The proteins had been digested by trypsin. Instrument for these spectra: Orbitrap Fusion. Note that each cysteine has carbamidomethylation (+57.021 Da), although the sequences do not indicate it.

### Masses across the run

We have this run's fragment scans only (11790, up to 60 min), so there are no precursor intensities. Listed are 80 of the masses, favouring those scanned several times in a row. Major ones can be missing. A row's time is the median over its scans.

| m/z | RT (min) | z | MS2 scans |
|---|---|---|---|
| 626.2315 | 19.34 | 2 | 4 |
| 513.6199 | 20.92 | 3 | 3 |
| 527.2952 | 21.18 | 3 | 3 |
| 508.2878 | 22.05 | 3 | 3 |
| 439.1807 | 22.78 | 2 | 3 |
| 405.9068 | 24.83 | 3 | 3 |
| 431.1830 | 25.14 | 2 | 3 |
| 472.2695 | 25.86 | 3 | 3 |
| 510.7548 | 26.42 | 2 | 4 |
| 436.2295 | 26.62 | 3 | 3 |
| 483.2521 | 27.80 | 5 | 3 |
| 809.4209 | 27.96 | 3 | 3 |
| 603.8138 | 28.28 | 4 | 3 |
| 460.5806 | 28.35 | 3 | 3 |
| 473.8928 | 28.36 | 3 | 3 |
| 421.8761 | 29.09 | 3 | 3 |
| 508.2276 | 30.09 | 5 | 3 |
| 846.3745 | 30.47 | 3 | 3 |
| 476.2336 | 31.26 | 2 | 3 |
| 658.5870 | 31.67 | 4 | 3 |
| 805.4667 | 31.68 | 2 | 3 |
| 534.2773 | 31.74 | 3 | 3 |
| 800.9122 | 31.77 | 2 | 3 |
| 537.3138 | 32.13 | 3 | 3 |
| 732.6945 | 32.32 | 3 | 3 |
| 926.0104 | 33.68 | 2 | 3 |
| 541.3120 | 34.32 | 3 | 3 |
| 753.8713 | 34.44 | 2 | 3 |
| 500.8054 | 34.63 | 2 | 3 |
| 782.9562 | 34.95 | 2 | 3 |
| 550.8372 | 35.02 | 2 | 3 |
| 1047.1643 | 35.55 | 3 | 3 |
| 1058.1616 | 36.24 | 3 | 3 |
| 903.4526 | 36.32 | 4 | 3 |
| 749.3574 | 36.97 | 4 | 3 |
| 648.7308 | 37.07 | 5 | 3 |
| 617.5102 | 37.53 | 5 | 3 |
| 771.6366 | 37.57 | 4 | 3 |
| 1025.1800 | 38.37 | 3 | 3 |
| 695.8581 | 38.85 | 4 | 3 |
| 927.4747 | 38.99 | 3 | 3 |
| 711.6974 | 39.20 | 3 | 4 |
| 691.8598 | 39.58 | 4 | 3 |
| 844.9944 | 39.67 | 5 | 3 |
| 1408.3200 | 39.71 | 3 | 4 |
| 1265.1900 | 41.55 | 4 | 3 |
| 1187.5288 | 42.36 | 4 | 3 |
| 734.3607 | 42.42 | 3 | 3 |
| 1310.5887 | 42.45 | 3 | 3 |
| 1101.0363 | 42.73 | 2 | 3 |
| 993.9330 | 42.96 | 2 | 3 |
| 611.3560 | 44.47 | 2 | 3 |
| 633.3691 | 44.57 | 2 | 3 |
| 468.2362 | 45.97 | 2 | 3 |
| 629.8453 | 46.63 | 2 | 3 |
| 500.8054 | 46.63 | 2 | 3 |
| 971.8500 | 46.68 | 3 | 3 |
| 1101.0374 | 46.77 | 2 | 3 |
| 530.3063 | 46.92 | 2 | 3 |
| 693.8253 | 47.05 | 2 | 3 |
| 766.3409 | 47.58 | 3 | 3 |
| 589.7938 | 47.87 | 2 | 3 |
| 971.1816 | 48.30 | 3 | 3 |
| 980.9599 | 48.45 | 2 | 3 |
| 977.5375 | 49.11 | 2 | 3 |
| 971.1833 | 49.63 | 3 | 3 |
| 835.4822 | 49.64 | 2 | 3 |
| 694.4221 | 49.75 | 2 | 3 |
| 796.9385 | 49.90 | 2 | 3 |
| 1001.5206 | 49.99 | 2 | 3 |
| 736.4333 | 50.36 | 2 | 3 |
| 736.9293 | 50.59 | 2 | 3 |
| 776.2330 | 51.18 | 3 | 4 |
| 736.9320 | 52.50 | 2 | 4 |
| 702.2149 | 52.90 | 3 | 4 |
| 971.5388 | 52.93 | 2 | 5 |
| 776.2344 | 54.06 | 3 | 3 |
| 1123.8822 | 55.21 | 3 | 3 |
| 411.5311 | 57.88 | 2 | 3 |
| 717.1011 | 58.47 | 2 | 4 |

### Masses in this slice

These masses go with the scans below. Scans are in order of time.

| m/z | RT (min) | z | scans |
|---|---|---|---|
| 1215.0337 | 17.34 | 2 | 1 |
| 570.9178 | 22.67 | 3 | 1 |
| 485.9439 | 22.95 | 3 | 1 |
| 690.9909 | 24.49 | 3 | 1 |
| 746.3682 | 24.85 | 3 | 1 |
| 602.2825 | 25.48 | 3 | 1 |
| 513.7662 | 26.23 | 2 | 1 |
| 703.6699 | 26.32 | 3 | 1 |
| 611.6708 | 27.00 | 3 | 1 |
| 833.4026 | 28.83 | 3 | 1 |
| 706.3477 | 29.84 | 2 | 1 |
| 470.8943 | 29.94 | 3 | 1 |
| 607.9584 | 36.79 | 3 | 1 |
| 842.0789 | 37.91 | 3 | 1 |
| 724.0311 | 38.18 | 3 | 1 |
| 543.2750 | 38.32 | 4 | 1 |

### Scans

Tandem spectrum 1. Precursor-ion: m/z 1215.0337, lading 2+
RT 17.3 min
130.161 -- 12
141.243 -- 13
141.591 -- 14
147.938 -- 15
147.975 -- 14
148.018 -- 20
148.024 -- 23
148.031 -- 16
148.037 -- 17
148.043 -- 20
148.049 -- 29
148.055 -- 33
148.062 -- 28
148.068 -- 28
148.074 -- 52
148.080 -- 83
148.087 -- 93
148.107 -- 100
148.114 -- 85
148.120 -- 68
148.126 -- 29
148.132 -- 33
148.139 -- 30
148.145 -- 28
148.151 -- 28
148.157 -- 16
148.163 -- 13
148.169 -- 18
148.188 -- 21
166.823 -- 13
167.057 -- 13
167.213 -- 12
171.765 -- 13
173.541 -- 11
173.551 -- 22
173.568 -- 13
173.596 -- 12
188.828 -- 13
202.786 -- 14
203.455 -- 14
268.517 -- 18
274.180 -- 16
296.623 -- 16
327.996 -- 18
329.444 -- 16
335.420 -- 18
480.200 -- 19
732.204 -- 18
Candidate: unknown

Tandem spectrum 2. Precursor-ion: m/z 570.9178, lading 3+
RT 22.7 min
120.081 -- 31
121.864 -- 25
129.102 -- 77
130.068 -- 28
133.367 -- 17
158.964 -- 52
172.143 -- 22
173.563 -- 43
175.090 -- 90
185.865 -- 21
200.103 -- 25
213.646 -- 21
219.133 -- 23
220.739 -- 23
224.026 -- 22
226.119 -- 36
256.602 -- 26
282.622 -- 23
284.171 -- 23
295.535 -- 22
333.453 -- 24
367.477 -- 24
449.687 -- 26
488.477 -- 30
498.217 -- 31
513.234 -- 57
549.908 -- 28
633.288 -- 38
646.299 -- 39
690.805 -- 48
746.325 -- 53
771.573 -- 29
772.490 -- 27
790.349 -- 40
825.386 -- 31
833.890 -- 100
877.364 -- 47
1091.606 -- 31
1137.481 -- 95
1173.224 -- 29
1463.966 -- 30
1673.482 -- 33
Candidate: MAQDKPYACTTCHK (near certain, 99%)
Ion assignments: {"284.171": "y2", "646.299": "y5", "877.364": "y7", "1137.481": "y9", "633.288": "y10++", "690.805": "y11++", "790.349": "y13++", "129.102": "y1-H2O", "746.325": "y12-NH3++", "175.090": "a2"}

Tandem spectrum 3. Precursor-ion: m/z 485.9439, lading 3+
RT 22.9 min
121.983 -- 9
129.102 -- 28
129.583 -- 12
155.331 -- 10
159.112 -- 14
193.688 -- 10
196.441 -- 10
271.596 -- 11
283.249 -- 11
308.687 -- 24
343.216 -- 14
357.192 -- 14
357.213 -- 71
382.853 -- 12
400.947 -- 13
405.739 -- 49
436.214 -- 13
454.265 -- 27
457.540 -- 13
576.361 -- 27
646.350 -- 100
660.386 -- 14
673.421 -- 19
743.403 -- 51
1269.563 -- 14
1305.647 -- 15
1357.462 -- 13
Candidate: HKRPPPPPISSSR (very likely, 90%)
Ion assignments: {"436.214": "y4", "646.350": "y6", "743.403": "y7", "308.687": "b5++", "357.213": "b6++", "405.739": "b7++", "454.265": "b8++"}

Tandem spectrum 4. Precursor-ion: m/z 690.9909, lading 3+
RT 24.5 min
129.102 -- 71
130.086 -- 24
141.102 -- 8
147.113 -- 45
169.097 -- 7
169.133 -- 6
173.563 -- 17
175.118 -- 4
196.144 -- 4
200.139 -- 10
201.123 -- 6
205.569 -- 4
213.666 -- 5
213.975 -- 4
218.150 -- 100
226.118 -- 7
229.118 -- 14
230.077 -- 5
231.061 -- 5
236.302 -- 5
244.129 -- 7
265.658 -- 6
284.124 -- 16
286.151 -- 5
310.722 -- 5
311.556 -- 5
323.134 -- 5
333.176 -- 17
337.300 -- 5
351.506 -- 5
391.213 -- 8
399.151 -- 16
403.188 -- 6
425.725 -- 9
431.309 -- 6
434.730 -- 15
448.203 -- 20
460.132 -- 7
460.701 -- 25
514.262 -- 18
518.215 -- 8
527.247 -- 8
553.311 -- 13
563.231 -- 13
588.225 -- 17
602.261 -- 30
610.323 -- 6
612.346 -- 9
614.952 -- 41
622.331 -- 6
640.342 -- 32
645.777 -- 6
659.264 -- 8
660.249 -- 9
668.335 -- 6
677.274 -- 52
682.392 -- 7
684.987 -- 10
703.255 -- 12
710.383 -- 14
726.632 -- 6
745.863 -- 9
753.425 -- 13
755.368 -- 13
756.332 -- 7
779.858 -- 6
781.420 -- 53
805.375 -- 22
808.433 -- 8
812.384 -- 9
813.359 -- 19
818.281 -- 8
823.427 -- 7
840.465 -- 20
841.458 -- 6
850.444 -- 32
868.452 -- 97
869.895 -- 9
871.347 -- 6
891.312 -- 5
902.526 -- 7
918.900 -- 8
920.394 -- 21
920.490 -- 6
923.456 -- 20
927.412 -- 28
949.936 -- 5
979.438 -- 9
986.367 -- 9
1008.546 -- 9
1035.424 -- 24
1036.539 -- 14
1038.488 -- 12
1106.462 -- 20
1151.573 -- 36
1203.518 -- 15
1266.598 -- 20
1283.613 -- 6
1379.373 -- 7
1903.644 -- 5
Candidate: LDERPVASPADDKNDDDAK (near certain, 99%)
Ion assignments: {"147.113": "y1", "218.150": "y2", "333.176": "y3", "448.203": "y4", "563.231": "y5", "677.274": "y6", "805.375": "y7", "403.188": "y7++", "920.394": "y8", "460.701": "y8++", "1035.424": "y9", "518.215": "y9++", "1106.462": "y10", "1203.518": "y11", "602.261": "y11++", "645.777": "y12++", "614.952": "y17+++", "979.438": "y18++", "229.118": "b2", "514.262": "b4", "710.383": "b6", "781.420": "b7", "391.213": "b7++", "868.452": "b8", "434.730": "b8++", "1036.539": "b10", "1151.573": "b11", "1266.598": "b12", "812.384": "b15++", "869.895": "b16++", "927.412": "b17++", "129.102": "y1-H2O", "130.086": "y1-NH3", "200.139": "y2-H2O", "659.264": "y6-H2O", "660.249": "y6-NH3", "850.444": "b8-H2O", "425.725": "b8-H2O++", "745.863": "b14-H2O++", "918.900": "b17-NH3++", "201.123": "a2", "682.392": "a6", "753.425": "a7", "1008.546": "a10", "684.987": "precursor-H2O+++", "141.102": "int. PA-CO", "169.097": "int. PA", "230.077": "int. ND", "231.061": "int. DD", "244.129": "int. DK", "284.124": "int. PAD", "286.151": "int. ER", "399.151": "int. PADD", "460.132": "int. NDDD", "527.247": "int. PADDK"}

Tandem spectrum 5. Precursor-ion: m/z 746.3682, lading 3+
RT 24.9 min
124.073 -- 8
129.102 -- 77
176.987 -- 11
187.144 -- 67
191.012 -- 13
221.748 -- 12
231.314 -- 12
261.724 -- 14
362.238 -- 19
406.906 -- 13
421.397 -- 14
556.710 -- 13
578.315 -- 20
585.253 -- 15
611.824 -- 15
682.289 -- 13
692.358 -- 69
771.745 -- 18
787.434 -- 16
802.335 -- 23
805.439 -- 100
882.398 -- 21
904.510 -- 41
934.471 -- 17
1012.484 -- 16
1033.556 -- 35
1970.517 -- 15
Candidate: TLKNQSNDDSTEVLNTDSKK (very likely, 90%)
Ion assignments: {"362.238": "y3", "578.315": "y5", "692.358": "y6", "805.439": "y7", "904.510": "y8", "1033.556": "y9", "129.102": "y1-H2O", "787.434": "y7-H2O", "882.398": "y16-NH3++", "187.144": "a2"}

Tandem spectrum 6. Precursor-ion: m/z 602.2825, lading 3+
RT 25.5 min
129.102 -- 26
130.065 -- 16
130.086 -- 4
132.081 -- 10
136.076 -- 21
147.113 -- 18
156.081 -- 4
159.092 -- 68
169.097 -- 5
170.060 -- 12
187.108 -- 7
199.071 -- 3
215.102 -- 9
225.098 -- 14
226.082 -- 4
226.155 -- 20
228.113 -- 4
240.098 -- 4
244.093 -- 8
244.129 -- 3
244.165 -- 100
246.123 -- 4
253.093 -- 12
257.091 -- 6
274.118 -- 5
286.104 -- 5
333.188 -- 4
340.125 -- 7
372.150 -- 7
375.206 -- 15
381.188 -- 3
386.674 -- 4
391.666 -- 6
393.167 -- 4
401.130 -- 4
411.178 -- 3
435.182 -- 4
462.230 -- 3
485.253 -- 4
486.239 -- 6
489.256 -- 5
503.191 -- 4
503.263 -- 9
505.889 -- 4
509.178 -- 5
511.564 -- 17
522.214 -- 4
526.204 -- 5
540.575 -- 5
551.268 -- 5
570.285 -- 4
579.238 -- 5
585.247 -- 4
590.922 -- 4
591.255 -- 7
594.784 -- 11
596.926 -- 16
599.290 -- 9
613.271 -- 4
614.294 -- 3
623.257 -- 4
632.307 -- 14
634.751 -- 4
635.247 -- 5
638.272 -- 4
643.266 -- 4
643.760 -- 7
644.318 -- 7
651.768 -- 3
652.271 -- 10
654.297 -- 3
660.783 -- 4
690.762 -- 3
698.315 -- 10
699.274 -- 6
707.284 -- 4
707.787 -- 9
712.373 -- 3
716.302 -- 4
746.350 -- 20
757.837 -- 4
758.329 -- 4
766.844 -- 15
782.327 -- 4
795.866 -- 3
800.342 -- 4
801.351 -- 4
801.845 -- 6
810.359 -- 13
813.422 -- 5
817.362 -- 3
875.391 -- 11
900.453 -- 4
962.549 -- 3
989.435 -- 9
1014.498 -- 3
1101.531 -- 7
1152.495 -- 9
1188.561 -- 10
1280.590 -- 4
Candidate: VDSSEVSSNSTLHEGTR (very likely, 90%)
Ion assignments: {"333.188": "y3", "462.230": "y4", "599.290": "y5", "712.373": "y6", "813.422": "y7", "900.453": "y8", "1014.498": "y9", "1101.531": "y10", "551.268": "y10++", "1188.561": "y11", "594.784": "y11++", "644.318": "y12++", "795.866": "y15++", "215.102": "b2", "187.108": "a2"}
Probably mixed in: WSHDKYNENEQMPK/3 at m/z 602.60, with y1 147.113, y2 244.165, b2 274.118, y3 375.206, b3 411.178, y4 503.263, b4 526.204, y5 632.307, b5 654.297, y6 746.350, b6 817.362, y7 875.391, y8 989.435, y9 1152.495, y10 1280.590

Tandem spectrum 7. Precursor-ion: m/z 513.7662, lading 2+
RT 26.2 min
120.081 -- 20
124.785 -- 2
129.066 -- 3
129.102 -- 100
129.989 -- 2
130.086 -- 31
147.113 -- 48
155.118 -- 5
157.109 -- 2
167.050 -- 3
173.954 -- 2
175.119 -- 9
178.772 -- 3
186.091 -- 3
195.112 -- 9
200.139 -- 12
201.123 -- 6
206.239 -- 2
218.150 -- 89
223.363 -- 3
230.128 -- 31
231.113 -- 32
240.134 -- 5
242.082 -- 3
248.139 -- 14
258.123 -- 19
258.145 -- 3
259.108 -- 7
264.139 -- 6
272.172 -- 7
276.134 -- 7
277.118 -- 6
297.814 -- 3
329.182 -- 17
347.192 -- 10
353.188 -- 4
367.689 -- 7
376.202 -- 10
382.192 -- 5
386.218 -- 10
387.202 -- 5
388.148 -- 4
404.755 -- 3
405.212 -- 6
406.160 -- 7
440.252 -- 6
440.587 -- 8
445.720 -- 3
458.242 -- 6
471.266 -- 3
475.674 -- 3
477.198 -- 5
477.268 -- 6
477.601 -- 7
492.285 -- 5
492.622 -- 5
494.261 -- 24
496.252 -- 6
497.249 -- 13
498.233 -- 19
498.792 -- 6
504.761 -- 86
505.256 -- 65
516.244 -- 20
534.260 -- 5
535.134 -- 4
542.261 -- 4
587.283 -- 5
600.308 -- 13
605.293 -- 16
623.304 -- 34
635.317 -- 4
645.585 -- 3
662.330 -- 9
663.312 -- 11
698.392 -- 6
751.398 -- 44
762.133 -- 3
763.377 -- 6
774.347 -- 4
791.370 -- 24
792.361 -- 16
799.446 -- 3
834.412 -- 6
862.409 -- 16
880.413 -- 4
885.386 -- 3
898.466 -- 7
Candidate: QFKEFEAK (near certain, 99%)
Ion assignments: {"147.113": "y1", "218.150": "y2", "347.192": "y3", "494.261": "y4", "623.304": "y5", "751.398": "y6", "376.202": "y6++", "898.466": "y7", "276.134": "b2", "880.413": "b7", "129.102": "y1-H2O", "130.086": "y1-NH3", "200.139": "y2-H2O", "201.123": "y2-NH3", "329.182": "y3-H2O", "605.293": "y5-H2O", "367.689": "y6-NH3++", "258.123": "b2-H2O", "259.108": "b2-NH3", "386.218": "b3-H2O", "387.202": "b3-NH3", "516.244": "b4-NH3", "662.330": "b5-H2O", "663.312": "b5-NH3", "791.370": "b6-H2O", "792.361": "b6-NH3", "862.409": "b7-H2O", "248.139": "a2", "504.761": "precursor-H2O++", "505.256": "precursor-NH3++", "240.134": "int. KE-H2O", "258.145": "int. KE", "277.118": "int. EF", "388.148": "int. EFE-H2O", "405.212": "int. FKE", "406.160": "int. EFE", "477.198": "int. EFEA", "120.081": "Imm-F"}

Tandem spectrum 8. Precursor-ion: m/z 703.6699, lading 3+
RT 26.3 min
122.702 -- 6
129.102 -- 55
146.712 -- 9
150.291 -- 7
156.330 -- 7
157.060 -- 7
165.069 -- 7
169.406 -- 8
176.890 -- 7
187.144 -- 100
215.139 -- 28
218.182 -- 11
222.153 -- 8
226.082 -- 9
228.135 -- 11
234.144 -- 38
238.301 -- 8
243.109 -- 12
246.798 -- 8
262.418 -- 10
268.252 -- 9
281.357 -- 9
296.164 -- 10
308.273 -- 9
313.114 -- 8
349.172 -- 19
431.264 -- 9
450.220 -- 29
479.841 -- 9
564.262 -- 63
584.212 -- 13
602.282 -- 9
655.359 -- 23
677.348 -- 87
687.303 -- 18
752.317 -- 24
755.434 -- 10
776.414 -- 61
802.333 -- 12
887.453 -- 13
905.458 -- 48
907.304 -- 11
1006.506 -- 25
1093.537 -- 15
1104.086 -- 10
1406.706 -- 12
Relative to scan 5, the neutral mass is about 128.09 Da lighter. Shifted by that mass: scan 5's y3 to 234.144 (y2 here), y5 to 450.220 (y4 here), y6 to 564.262 (y5 here), y7 to 677.348 (y6 here), y8 to 776.414 (y7 here).
Candidate: TLKNQSNDDSTEVLNTDSK (near certain, 99%)
Ion assignments: {"234.144": "y2", "349.172": "y3", "450.220": "y4", "564.262": "y5", "677.348": "y6", "776.414": "y7", "905.458": "y8", "1006.506": "y9", "1093.537": "y10", "215.139": "b2", "129.102": "y1-H2O", "887.453": "y8-H2O", "187.144": "a2", "228.135": "int. LN", "243.109": "int. NQ"}

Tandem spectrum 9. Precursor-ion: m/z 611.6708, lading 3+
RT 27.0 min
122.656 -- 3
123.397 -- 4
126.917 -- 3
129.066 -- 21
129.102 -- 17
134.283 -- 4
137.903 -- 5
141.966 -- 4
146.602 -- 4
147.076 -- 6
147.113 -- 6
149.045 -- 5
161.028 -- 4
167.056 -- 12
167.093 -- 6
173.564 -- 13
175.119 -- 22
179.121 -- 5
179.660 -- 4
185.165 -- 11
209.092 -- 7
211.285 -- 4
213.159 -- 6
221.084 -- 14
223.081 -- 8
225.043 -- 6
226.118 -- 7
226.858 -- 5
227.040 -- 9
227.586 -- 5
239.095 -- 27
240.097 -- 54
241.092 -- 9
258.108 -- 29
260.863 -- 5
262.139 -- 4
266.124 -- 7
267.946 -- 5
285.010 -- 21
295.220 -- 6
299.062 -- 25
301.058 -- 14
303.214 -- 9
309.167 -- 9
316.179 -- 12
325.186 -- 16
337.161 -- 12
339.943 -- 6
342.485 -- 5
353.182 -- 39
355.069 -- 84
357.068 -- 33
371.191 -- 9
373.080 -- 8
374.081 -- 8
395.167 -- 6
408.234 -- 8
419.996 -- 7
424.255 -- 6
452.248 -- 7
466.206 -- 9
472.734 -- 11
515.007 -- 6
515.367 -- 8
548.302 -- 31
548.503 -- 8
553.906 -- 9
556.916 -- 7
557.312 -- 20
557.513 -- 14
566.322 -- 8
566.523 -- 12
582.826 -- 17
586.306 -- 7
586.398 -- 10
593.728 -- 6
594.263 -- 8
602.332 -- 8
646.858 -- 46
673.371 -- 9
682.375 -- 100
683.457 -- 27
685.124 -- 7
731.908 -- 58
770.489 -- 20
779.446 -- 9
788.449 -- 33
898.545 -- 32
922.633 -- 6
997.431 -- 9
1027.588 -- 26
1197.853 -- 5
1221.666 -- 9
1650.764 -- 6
Candidate: EQLVAAGHEQSPAIVKR (near certain, 99%)
Ion assignments: {"175.119": "y1", "303.214": "y2", "515.367": "y4", "586.398": "y5", "683.457": "y6", "770.489": "y7", "898.545": "y8", "1027.588": "y9", "582.826": "y10++", "1221.666": "y11", "646.858": "y12++", "682.375": "y13++", "731.908": "y14++", "788.449": "y15++", "258.108": "b2", "371.191": "b3", "602.332": "y11-H2O++", "673.371": "y13-H2O++", "779.446": "y15-H2O++", "240.097": "b2-H2O", "353.182": "b3-H2O", "452.248": "b4-H2O", "129.066": "int. AG", "185.165": "int. LV-CO", "213.159": "int. LV", "266.124": "int. AGH", "337.161": "int. AAGH", "395.167": "int. HEQ"}

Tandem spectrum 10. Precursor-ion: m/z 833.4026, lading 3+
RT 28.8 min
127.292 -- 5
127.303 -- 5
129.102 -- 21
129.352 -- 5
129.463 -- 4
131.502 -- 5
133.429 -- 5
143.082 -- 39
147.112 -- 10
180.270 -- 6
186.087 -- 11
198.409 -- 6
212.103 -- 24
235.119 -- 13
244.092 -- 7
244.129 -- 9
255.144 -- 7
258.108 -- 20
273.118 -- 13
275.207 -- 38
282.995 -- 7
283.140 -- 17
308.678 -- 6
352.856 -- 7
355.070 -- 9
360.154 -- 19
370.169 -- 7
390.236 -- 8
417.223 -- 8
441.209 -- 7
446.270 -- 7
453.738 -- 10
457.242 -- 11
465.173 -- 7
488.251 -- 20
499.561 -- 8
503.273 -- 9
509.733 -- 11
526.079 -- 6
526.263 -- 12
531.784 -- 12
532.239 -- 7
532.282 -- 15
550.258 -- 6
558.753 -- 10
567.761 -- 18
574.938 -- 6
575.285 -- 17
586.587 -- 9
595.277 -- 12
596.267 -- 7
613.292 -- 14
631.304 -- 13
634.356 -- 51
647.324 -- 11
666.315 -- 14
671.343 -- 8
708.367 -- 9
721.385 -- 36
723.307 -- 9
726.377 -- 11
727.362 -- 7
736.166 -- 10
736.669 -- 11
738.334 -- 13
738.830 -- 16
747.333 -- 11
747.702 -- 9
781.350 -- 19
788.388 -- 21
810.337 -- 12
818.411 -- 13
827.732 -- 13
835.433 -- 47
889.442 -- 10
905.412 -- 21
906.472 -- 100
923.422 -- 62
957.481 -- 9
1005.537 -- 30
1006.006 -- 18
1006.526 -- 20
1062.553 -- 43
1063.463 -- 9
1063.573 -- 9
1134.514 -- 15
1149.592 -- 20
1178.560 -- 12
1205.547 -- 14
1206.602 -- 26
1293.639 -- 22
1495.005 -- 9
Candidate: AADGSSPHSLPNASGSGVANSPFDKK (near certain, 99%)
Ion assignments: {"147.112": "y1", "275.207": "y2", "390.236": "y3", "634.356": "y5", "721.385": "y6", "835.433": "y7", "906.472": "y8", "453.738": "y8++", "1005.537": "y9", "503.273": "y9++", "1062.553": "y10", "531.784": "y10++", "1149.592": "y11", "1206.602": "y12", "1293.639": "y13", "647.324": "y13++", "788.388": "y16++", "747.702": "y23+++", "1178.560": "y24++", "143.082": "b2", "258.108": "b3", "723.307": "b8", "810.337": "b9", "923.422": "b10", "1134.514": "b12", "567.761": "b12++", "1205.547": "b13", "747.333": "b17++", "129.102": "y1-H2O", "308.678": "y5-H2O++", "818.411": "y7-NH3", "889.442": "y8-NH3", "905.412": "b10-H2O", "558.753": "b12-H2O++", "738.334": "b17-H2O++", "738.830": "b17-NH3++", "827.732": "precursor-NH3+++", "186.087": "int. NA", "212.103": "int. PN", "235.119": "int. PH", "244.092": "int. ADG", "244.129": "int. DK", "273.118": "int. NAS", "283.140": "int. PNA", "360.154": "int. PFD", "370.169": "int. PNAS", "488.251": "int. PFDK", "532.282": "y10++ iso1"}

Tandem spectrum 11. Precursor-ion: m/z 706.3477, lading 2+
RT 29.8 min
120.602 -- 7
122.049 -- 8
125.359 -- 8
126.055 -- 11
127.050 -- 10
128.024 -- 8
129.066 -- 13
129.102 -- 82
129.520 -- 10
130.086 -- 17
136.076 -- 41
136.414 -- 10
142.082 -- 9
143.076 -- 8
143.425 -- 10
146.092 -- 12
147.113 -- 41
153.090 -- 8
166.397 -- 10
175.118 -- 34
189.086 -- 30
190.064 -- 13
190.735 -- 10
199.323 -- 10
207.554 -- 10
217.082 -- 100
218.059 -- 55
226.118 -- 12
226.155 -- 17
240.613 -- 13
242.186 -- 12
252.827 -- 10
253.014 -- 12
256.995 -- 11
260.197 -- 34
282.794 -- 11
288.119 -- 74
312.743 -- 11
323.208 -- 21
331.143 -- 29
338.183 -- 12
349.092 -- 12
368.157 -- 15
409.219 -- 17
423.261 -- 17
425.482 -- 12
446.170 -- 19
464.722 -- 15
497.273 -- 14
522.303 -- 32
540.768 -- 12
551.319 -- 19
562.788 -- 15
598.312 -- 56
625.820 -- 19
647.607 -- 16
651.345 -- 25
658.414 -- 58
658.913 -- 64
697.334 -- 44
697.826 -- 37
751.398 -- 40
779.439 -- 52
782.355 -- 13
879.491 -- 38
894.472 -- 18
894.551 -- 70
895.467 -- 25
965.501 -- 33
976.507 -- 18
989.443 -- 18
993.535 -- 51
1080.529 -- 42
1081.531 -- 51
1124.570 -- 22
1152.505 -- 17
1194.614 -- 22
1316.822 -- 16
Candidate: CGLDADKELAYR via the M+1 peak (very likely, 90%)
Ion assignments: {"175.118": "y1", "338.183": "y2", "409.219": "y3", "522.303": "y4", "651.345": "y5", "779.439": "y6", "894.472": "y7", "965.501": "y8", "1080.529": "y9", "540.768": "y9++", "625.820": "y11++", "218.059": "b2", "331.143": "b3", "446.170": "b4", "190.064": "a2", "136.076": "Imm-Y", "1081.531": "y9 iso1"}

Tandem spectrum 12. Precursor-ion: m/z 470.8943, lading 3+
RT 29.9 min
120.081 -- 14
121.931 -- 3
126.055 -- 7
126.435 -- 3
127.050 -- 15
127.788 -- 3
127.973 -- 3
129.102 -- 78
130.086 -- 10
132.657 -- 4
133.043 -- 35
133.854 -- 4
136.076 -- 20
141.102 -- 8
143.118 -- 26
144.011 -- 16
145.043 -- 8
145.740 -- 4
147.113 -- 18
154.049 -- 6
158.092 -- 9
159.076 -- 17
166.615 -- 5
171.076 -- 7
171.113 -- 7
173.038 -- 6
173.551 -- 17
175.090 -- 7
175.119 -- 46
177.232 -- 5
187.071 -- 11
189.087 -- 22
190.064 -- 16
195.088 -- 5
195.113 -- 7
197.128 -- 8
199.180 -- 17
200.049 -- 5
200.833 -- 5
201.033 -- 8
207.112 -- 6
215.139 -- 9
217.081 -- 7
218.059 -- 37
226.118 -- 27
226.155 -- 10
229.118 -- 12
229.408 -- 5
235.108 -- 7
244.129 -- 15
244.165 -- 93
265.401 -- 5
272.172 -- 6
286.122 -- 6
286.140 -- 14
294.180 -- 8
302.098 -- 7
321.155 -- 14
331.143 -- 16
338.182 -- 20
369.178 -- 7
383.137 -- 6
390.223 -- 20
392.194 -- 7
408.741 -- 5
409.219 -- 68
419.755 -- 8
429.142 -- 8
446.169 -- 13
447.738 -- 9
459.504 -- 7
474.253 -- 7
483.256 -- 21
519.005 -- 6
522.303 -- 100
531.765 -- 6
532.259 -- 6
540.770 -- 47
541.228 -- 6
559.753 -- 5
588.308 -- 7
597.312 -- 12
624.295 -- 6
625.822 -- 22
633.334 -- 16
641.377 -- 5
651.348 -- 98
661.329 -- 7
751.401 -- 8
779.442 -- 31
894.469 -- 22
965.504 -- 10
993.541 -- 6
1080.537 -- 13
Candidate: CGLDADKELAYR (near certain, 99%)
Ion assignments: {"175.119": "y1", "338.182": "y2", "409.219": "y3", "522.303": "y4", "651.348": "y5", "779.442": "y6", "390.223": "y6++", "894.469": "y7", "447.738": "y7++", "965.504": "y8", "483.256": "y8++", "1080.537": "y9", "540.770": "y9++", "597.312": "y10++", "625.822": "y11++", "218.059": "b2", "331.143": "b3", "446.169": "b4", "158.092": "y1-NH3", "321.155": "y2-NH3", "392.194": "y3-NH3", "633.334": "y5-H2O", "474.253": "y8-H2O++", "531.765": "y9-H2O++", "532.259": "y9-NH3++", "588.308": "y10-H2O++", "200.049": "b2-H2O", "133.043": "a1", "190.064": "a2", "143.118": "int. GL-CO", "159.076": "int. DA-CO", "171.113": "int. GL", "187.071": "int. DA", "207.112": "int. AY-CO", "229.118": "int. LD", "235.108": "int. AY", "244.129": "int. DK", "286.140": "int. GLD", "302.098": "int. DAD", "136.076": "Imm-Y"}

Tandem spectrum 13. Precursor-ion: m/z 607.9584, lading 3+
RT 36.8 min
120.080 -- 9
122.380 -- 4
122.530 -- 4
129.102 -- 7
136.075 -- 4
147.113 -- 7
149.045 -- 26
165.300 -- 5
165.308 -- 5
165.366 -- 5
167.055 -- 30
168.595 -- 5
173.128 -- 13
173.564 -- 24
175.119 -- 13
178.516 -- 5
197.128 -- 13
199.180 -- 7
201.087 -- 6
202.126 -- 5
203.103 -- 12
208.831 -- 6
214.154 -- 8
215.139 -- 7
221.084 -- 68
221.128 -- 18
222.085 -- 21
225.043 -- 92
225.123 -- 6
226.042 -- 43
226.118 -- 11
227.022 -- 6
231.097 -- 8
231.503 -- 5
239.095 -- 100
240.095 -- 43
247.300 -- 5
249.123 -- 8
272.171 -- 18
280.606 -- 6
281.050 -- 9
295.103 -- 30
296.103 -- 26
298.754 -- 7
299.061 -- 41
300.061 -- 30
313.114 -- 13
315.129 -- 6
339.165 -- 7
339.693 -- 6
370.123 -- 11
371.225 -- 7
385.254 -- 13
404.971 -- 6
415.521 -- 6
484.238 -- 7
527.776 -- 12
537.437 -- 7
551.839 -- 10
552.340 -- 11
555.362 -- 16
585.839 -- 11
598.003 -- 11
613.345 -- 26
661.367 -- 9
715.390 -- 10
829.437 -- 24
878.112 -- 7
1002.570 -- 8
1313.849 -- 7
Candidate: TFTMTGEPQNCGILPR (very likely, 90%)
Ion assignments: {"175.119": "y1", "272.171": "y2", "385.254": "y3", "555.362": "y5", "715.390": "y6", "829.437": "y7", "527.776": "y9++", "249.123": "b2", "221.128": "a2", "120.080": "Imm-F"}

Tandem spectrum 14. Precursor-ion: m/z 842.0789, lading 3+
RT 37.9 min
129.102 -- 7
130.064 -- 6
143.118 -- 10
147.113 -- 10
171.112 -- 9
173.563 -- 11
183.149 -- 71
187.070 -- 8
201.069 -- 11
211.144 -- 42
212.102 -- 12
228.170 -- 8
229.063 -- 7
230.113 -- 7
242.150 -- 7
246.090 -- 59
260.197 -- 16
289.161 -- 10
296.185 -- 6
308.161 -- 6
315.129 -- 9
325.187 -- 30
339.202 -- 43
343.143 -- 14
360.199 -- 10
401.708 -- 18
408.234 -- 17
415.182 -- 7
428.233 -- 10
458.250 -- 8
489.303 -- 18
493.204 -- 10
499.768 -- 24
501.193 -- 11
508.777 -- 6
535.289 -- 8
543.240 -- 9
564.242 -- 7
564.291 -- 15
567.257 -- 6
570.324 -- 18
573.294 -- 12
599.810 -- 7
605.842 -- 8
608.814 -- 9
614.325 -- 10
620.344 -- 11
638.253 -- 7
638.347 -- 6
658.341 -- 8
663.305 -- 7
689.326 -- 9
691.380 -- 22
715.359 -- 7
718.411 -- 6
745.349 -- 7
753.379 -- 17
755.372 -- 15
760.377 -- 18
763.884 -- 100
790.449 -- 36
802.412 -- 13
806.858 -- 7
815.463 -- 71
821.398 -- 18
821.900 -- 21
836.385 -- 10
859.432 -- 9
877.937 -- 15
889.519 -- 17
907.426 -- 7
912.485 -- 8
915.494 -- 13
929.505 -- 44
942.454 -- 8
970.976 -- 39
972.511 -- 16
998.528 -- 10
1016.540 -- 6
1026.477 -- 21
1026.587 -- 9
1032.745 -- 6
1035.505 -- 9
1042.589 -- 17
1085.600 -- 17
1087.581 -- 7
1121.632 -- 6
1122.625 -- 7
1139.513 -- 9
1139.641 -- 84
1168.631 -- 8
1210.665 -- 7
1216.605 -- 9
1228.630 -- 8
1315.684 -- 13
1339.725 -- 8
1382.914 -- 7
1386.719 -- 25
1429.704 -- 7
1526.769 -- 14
Candidate: MNPLQGELDPNSSDHVVAMTQLK (near certain, 99%)
Ion assignments: {"147.113": "y1", "260.197": "y2", "489.303": "y4", "620.344": "y5", "691.380": "y6", "790.449": "y7", "889.519": "y8", "1228.630": "y11", "658.341": "y12++", "1429.704": "y13", "715.359": "y13++", "1526.769": "y14", "763.884": "y14++", "821.398": "y15++", "877.937": "y16++", "942.454": "y17++", "970.976": "y18++", "760.377": "y21+++", "246.090": "b2", "343.143": "b3", "129.102": "y1-H2O", "755.372": "y14-NH3++", "229.063": "b2-NH3", "567.257": "b5-NH3", "315.129": "int. QGE", "325.187": "int. NPL", "339.202": "int. PLQ", "415.182": "int. GELD", "501.193": "int. PNSSD", "638.253": "int. PNSSDH", "638.347": "int. PLQGEL", "821.900": "y15++ iso1"}

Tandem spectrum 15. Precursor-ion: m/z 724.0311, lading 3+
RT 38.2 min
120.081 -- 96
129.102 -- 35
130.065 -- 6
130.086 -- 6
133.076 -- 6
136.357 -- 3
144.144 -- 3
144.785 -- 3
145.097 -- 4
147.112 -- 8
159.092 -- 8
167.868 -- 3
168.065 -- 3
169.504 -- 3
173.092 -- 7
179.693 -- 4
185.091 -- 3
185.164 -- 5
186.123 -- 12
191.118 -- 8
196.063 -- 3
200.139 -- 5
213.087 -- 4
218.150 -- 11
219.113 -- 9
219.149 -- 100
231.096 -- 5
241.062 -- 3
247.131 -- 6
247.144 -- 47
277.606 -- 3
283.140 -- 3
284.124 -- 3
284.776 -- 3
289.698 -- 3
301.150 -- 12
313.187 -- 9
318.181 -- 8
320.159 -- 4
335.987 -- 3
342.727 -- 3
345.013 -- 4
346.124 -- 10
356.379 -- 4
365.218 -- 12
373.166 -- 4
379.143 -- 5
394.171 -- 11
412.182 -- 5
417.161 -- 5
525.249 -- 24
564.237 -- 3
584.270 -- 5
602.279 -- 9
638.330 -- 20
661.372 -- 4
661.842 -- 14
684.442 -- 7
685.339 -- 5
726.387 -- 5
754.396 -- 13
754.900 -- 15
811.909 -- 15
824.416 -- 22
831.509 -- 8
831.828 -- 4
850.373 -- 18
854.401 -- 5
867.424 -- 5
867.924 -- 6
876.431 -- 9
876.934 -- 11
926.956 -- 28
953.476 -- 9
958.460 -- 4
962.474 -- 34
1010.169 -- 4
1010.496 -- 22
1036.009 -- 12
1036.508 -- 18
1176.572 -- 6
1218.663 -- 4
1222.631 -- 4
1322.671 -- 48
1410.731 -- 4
Candidate: VFATEDGKPSKWWLCFAK (near certain, 99%)
Ion assignments: {"147.112": "y1", "218.150": "y2", "365.218": "y3", "525.249": "y4", "638.330": "y5", "824.416": "y6", "1010.496": "y7", "1322.671": "y10", "661.842": "y10++", "754.396": "y12++", "811.909": "y13++", "876.431": "y14++", "926.956": "y15++", "962.474": "y16++", "1036.009": "y17++", "247.144": "b2", "318.181": "b3", "129.102": "y1-H2O", "130.086": "y1-NH3", "200.139": "y2-H2O", "867.424": "y14-H2O++", "867.924": "y14-NH3++", "953.476": "y16-H2O++", "219.149": "a2", "145.097": "int. AT-CO", "173.092": "int. AT", "185.091": "int. PS", "186.123": "int. GK", "191.118": "int. FA-CO", "213.087": "int. TE-H2O", "219.113": "int. FA", "231.096": "int. TE", "301.150": "int. DGK", "313.187": "int. KPS", "320.159": "int. FAT", "346.124": "int. TED", "373.166": "int. WW", "379.143": "int. CFA", "417.161": "int. ATED", "120.081": "Imm-F", "159.092": "Imm-W", "754.900": "y12++ iso1", "876.934": "y14++ iso1", "1036.508": "y17++ iso1"}

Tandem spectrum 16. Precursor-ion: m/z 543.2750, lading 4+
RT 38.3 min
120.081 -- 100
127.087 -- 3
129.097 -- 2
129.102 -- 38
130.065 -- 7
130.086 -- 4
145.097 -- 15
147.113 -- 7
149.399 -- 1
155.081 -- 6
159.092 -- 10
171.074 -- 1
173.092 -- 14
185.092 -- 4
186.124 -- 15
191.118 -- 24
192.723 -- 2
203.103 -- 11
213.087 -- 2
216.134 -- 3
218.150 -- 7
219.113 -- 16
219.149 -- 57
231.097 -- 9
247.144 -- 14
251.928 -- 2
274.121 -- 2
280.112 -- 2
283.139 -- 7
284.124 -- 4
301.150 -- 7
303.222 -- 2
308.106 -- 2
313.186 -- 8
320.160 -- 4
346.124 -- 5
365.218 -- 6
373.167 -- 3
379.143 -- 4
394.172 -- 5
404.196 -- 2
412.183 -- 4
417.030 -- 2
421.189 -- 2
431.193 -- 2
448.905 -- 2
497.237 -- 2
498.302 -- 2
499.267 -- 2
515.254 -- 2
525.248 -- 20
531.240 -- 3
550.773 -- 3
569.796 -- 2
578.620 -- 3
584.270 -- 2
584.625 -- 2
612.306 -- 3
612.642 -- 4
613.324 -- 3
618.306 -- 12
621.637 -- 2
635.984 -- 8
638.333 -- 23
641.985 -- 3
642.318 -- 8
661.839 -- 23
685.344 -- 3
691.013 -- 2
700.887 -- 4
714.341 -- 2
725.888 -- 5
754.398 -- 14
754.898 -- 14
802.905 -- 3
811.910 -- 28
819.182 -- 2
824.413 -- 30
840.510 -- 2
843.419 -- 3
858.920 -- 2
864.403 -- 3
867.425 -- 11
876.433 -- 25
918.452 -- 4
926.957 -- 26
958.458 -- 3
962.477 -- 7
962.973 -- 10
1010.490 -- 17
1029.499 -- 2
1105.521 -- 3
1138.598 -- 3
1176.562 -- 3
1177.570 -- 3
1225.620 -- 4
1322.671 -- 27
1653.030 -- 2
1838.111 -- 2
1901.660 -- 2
Same neutral mass as scan 15, in a different charge state and at about the same time. The peaks in common include scan 15's y7, y10, y10++, y12++, y13++, y14++, y15++ and y16++.
Candidate: VFATEDGKPSKWWLCFAK (near certain, 99%)
Ion assignments: {"147.113": "y1", "218.150": "y2", "365.218": "y3", "525.248": "y4", "638.333": "y5", "824.413": "y6", "1010.490": "y7", "569.796": "y8++", "1225.620": "y9", "1322.671": "y10", "661.839": "y10++", "725.888": "y11++", "754.398": "y12++", "811.910": "y13++", "876.433": "y14++", "584.625": "y14+++", "926.957": "y15++", "618.306": "y15+++", "962.477": "y16++", "641.985": "y16+++", "691.013": "y17+++", "247.144": "b2", "129.102": "y1-H2O", "130.086": "y1-NH3", "404.196": "y6-NH3++", "497.237": "y7-NH3++", "802.905": "y13-H2O++", "867.425": "y14-H2O++", "219.149": "a2", "145.097": "int. AT-CO", "155.081": "int. AT-H2O", "173.092": "int. AT", "185.092": "int. PS", "186.124": "int. GK", "191.118": "int. FA-CO", "203.103": "int. TE-CO", "213.087": "int. TE-H2O", "216.134": "int. SK", "219.113": "int. FA", "231.097": "int. TE", "274.121": "int. LC", "280.112": "int. CF-CO", "301.150": "int. DGK", "308.106": "int. CF", "313.186": "int. KPS", "320.160": "int. FAT", "346.124": "int. TED", "373.167": "int. WW", "379.143": "int. CFA", "421.189": "int. LCF", "499.267": "int. PSKW", "685.344": "int. PSKWW", "120.081": "Imm-F", "159.092": "Imm-W", "754.898": "y12++ iso1", "962.973": "y16++ iso1"}

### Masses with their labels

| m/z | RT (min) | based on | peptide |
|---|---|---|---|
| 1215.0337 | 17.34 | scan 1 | unassigned |
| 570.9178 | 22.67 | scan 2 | MAQDKPYACTTCHK |
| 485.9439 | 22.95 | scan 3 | HKRPPPPPISSSR |
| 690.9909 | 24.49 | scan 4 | LDERPVASPADDKNDDDAK |
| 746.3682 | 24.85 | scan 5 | TLKNQSNDDSTEVLNTDSKK |
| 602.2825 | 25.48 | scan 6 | VDSSEVSSNSTLHEGTR |
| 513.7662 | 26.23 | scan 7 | QFKEFEAK |
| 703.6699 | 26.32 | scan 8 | TLKNQSNDDSTEVLNTDSK |
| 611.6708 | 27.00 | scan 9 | EQLVAAGHEQSPAIVKR |
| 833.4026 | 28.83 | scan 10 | AADGSSPHSLPNASGSGVANSPFDKK |
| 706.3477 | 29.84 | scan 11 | CGLDADKELAYR via the M+1 peak |
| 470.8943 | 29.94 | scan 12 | CGLDADKELAYR |
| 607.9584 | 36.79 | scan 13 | TFTMTGEPQNCGILPR |
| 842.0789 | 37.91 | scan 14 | MNPLQGELDPNSSDHVVAMTQLK |
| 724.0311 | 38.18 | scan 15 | VFATEDGKPSKWWLCFAK |
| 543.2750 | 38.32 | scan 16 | VFATEDGKPSKWWLCFAK |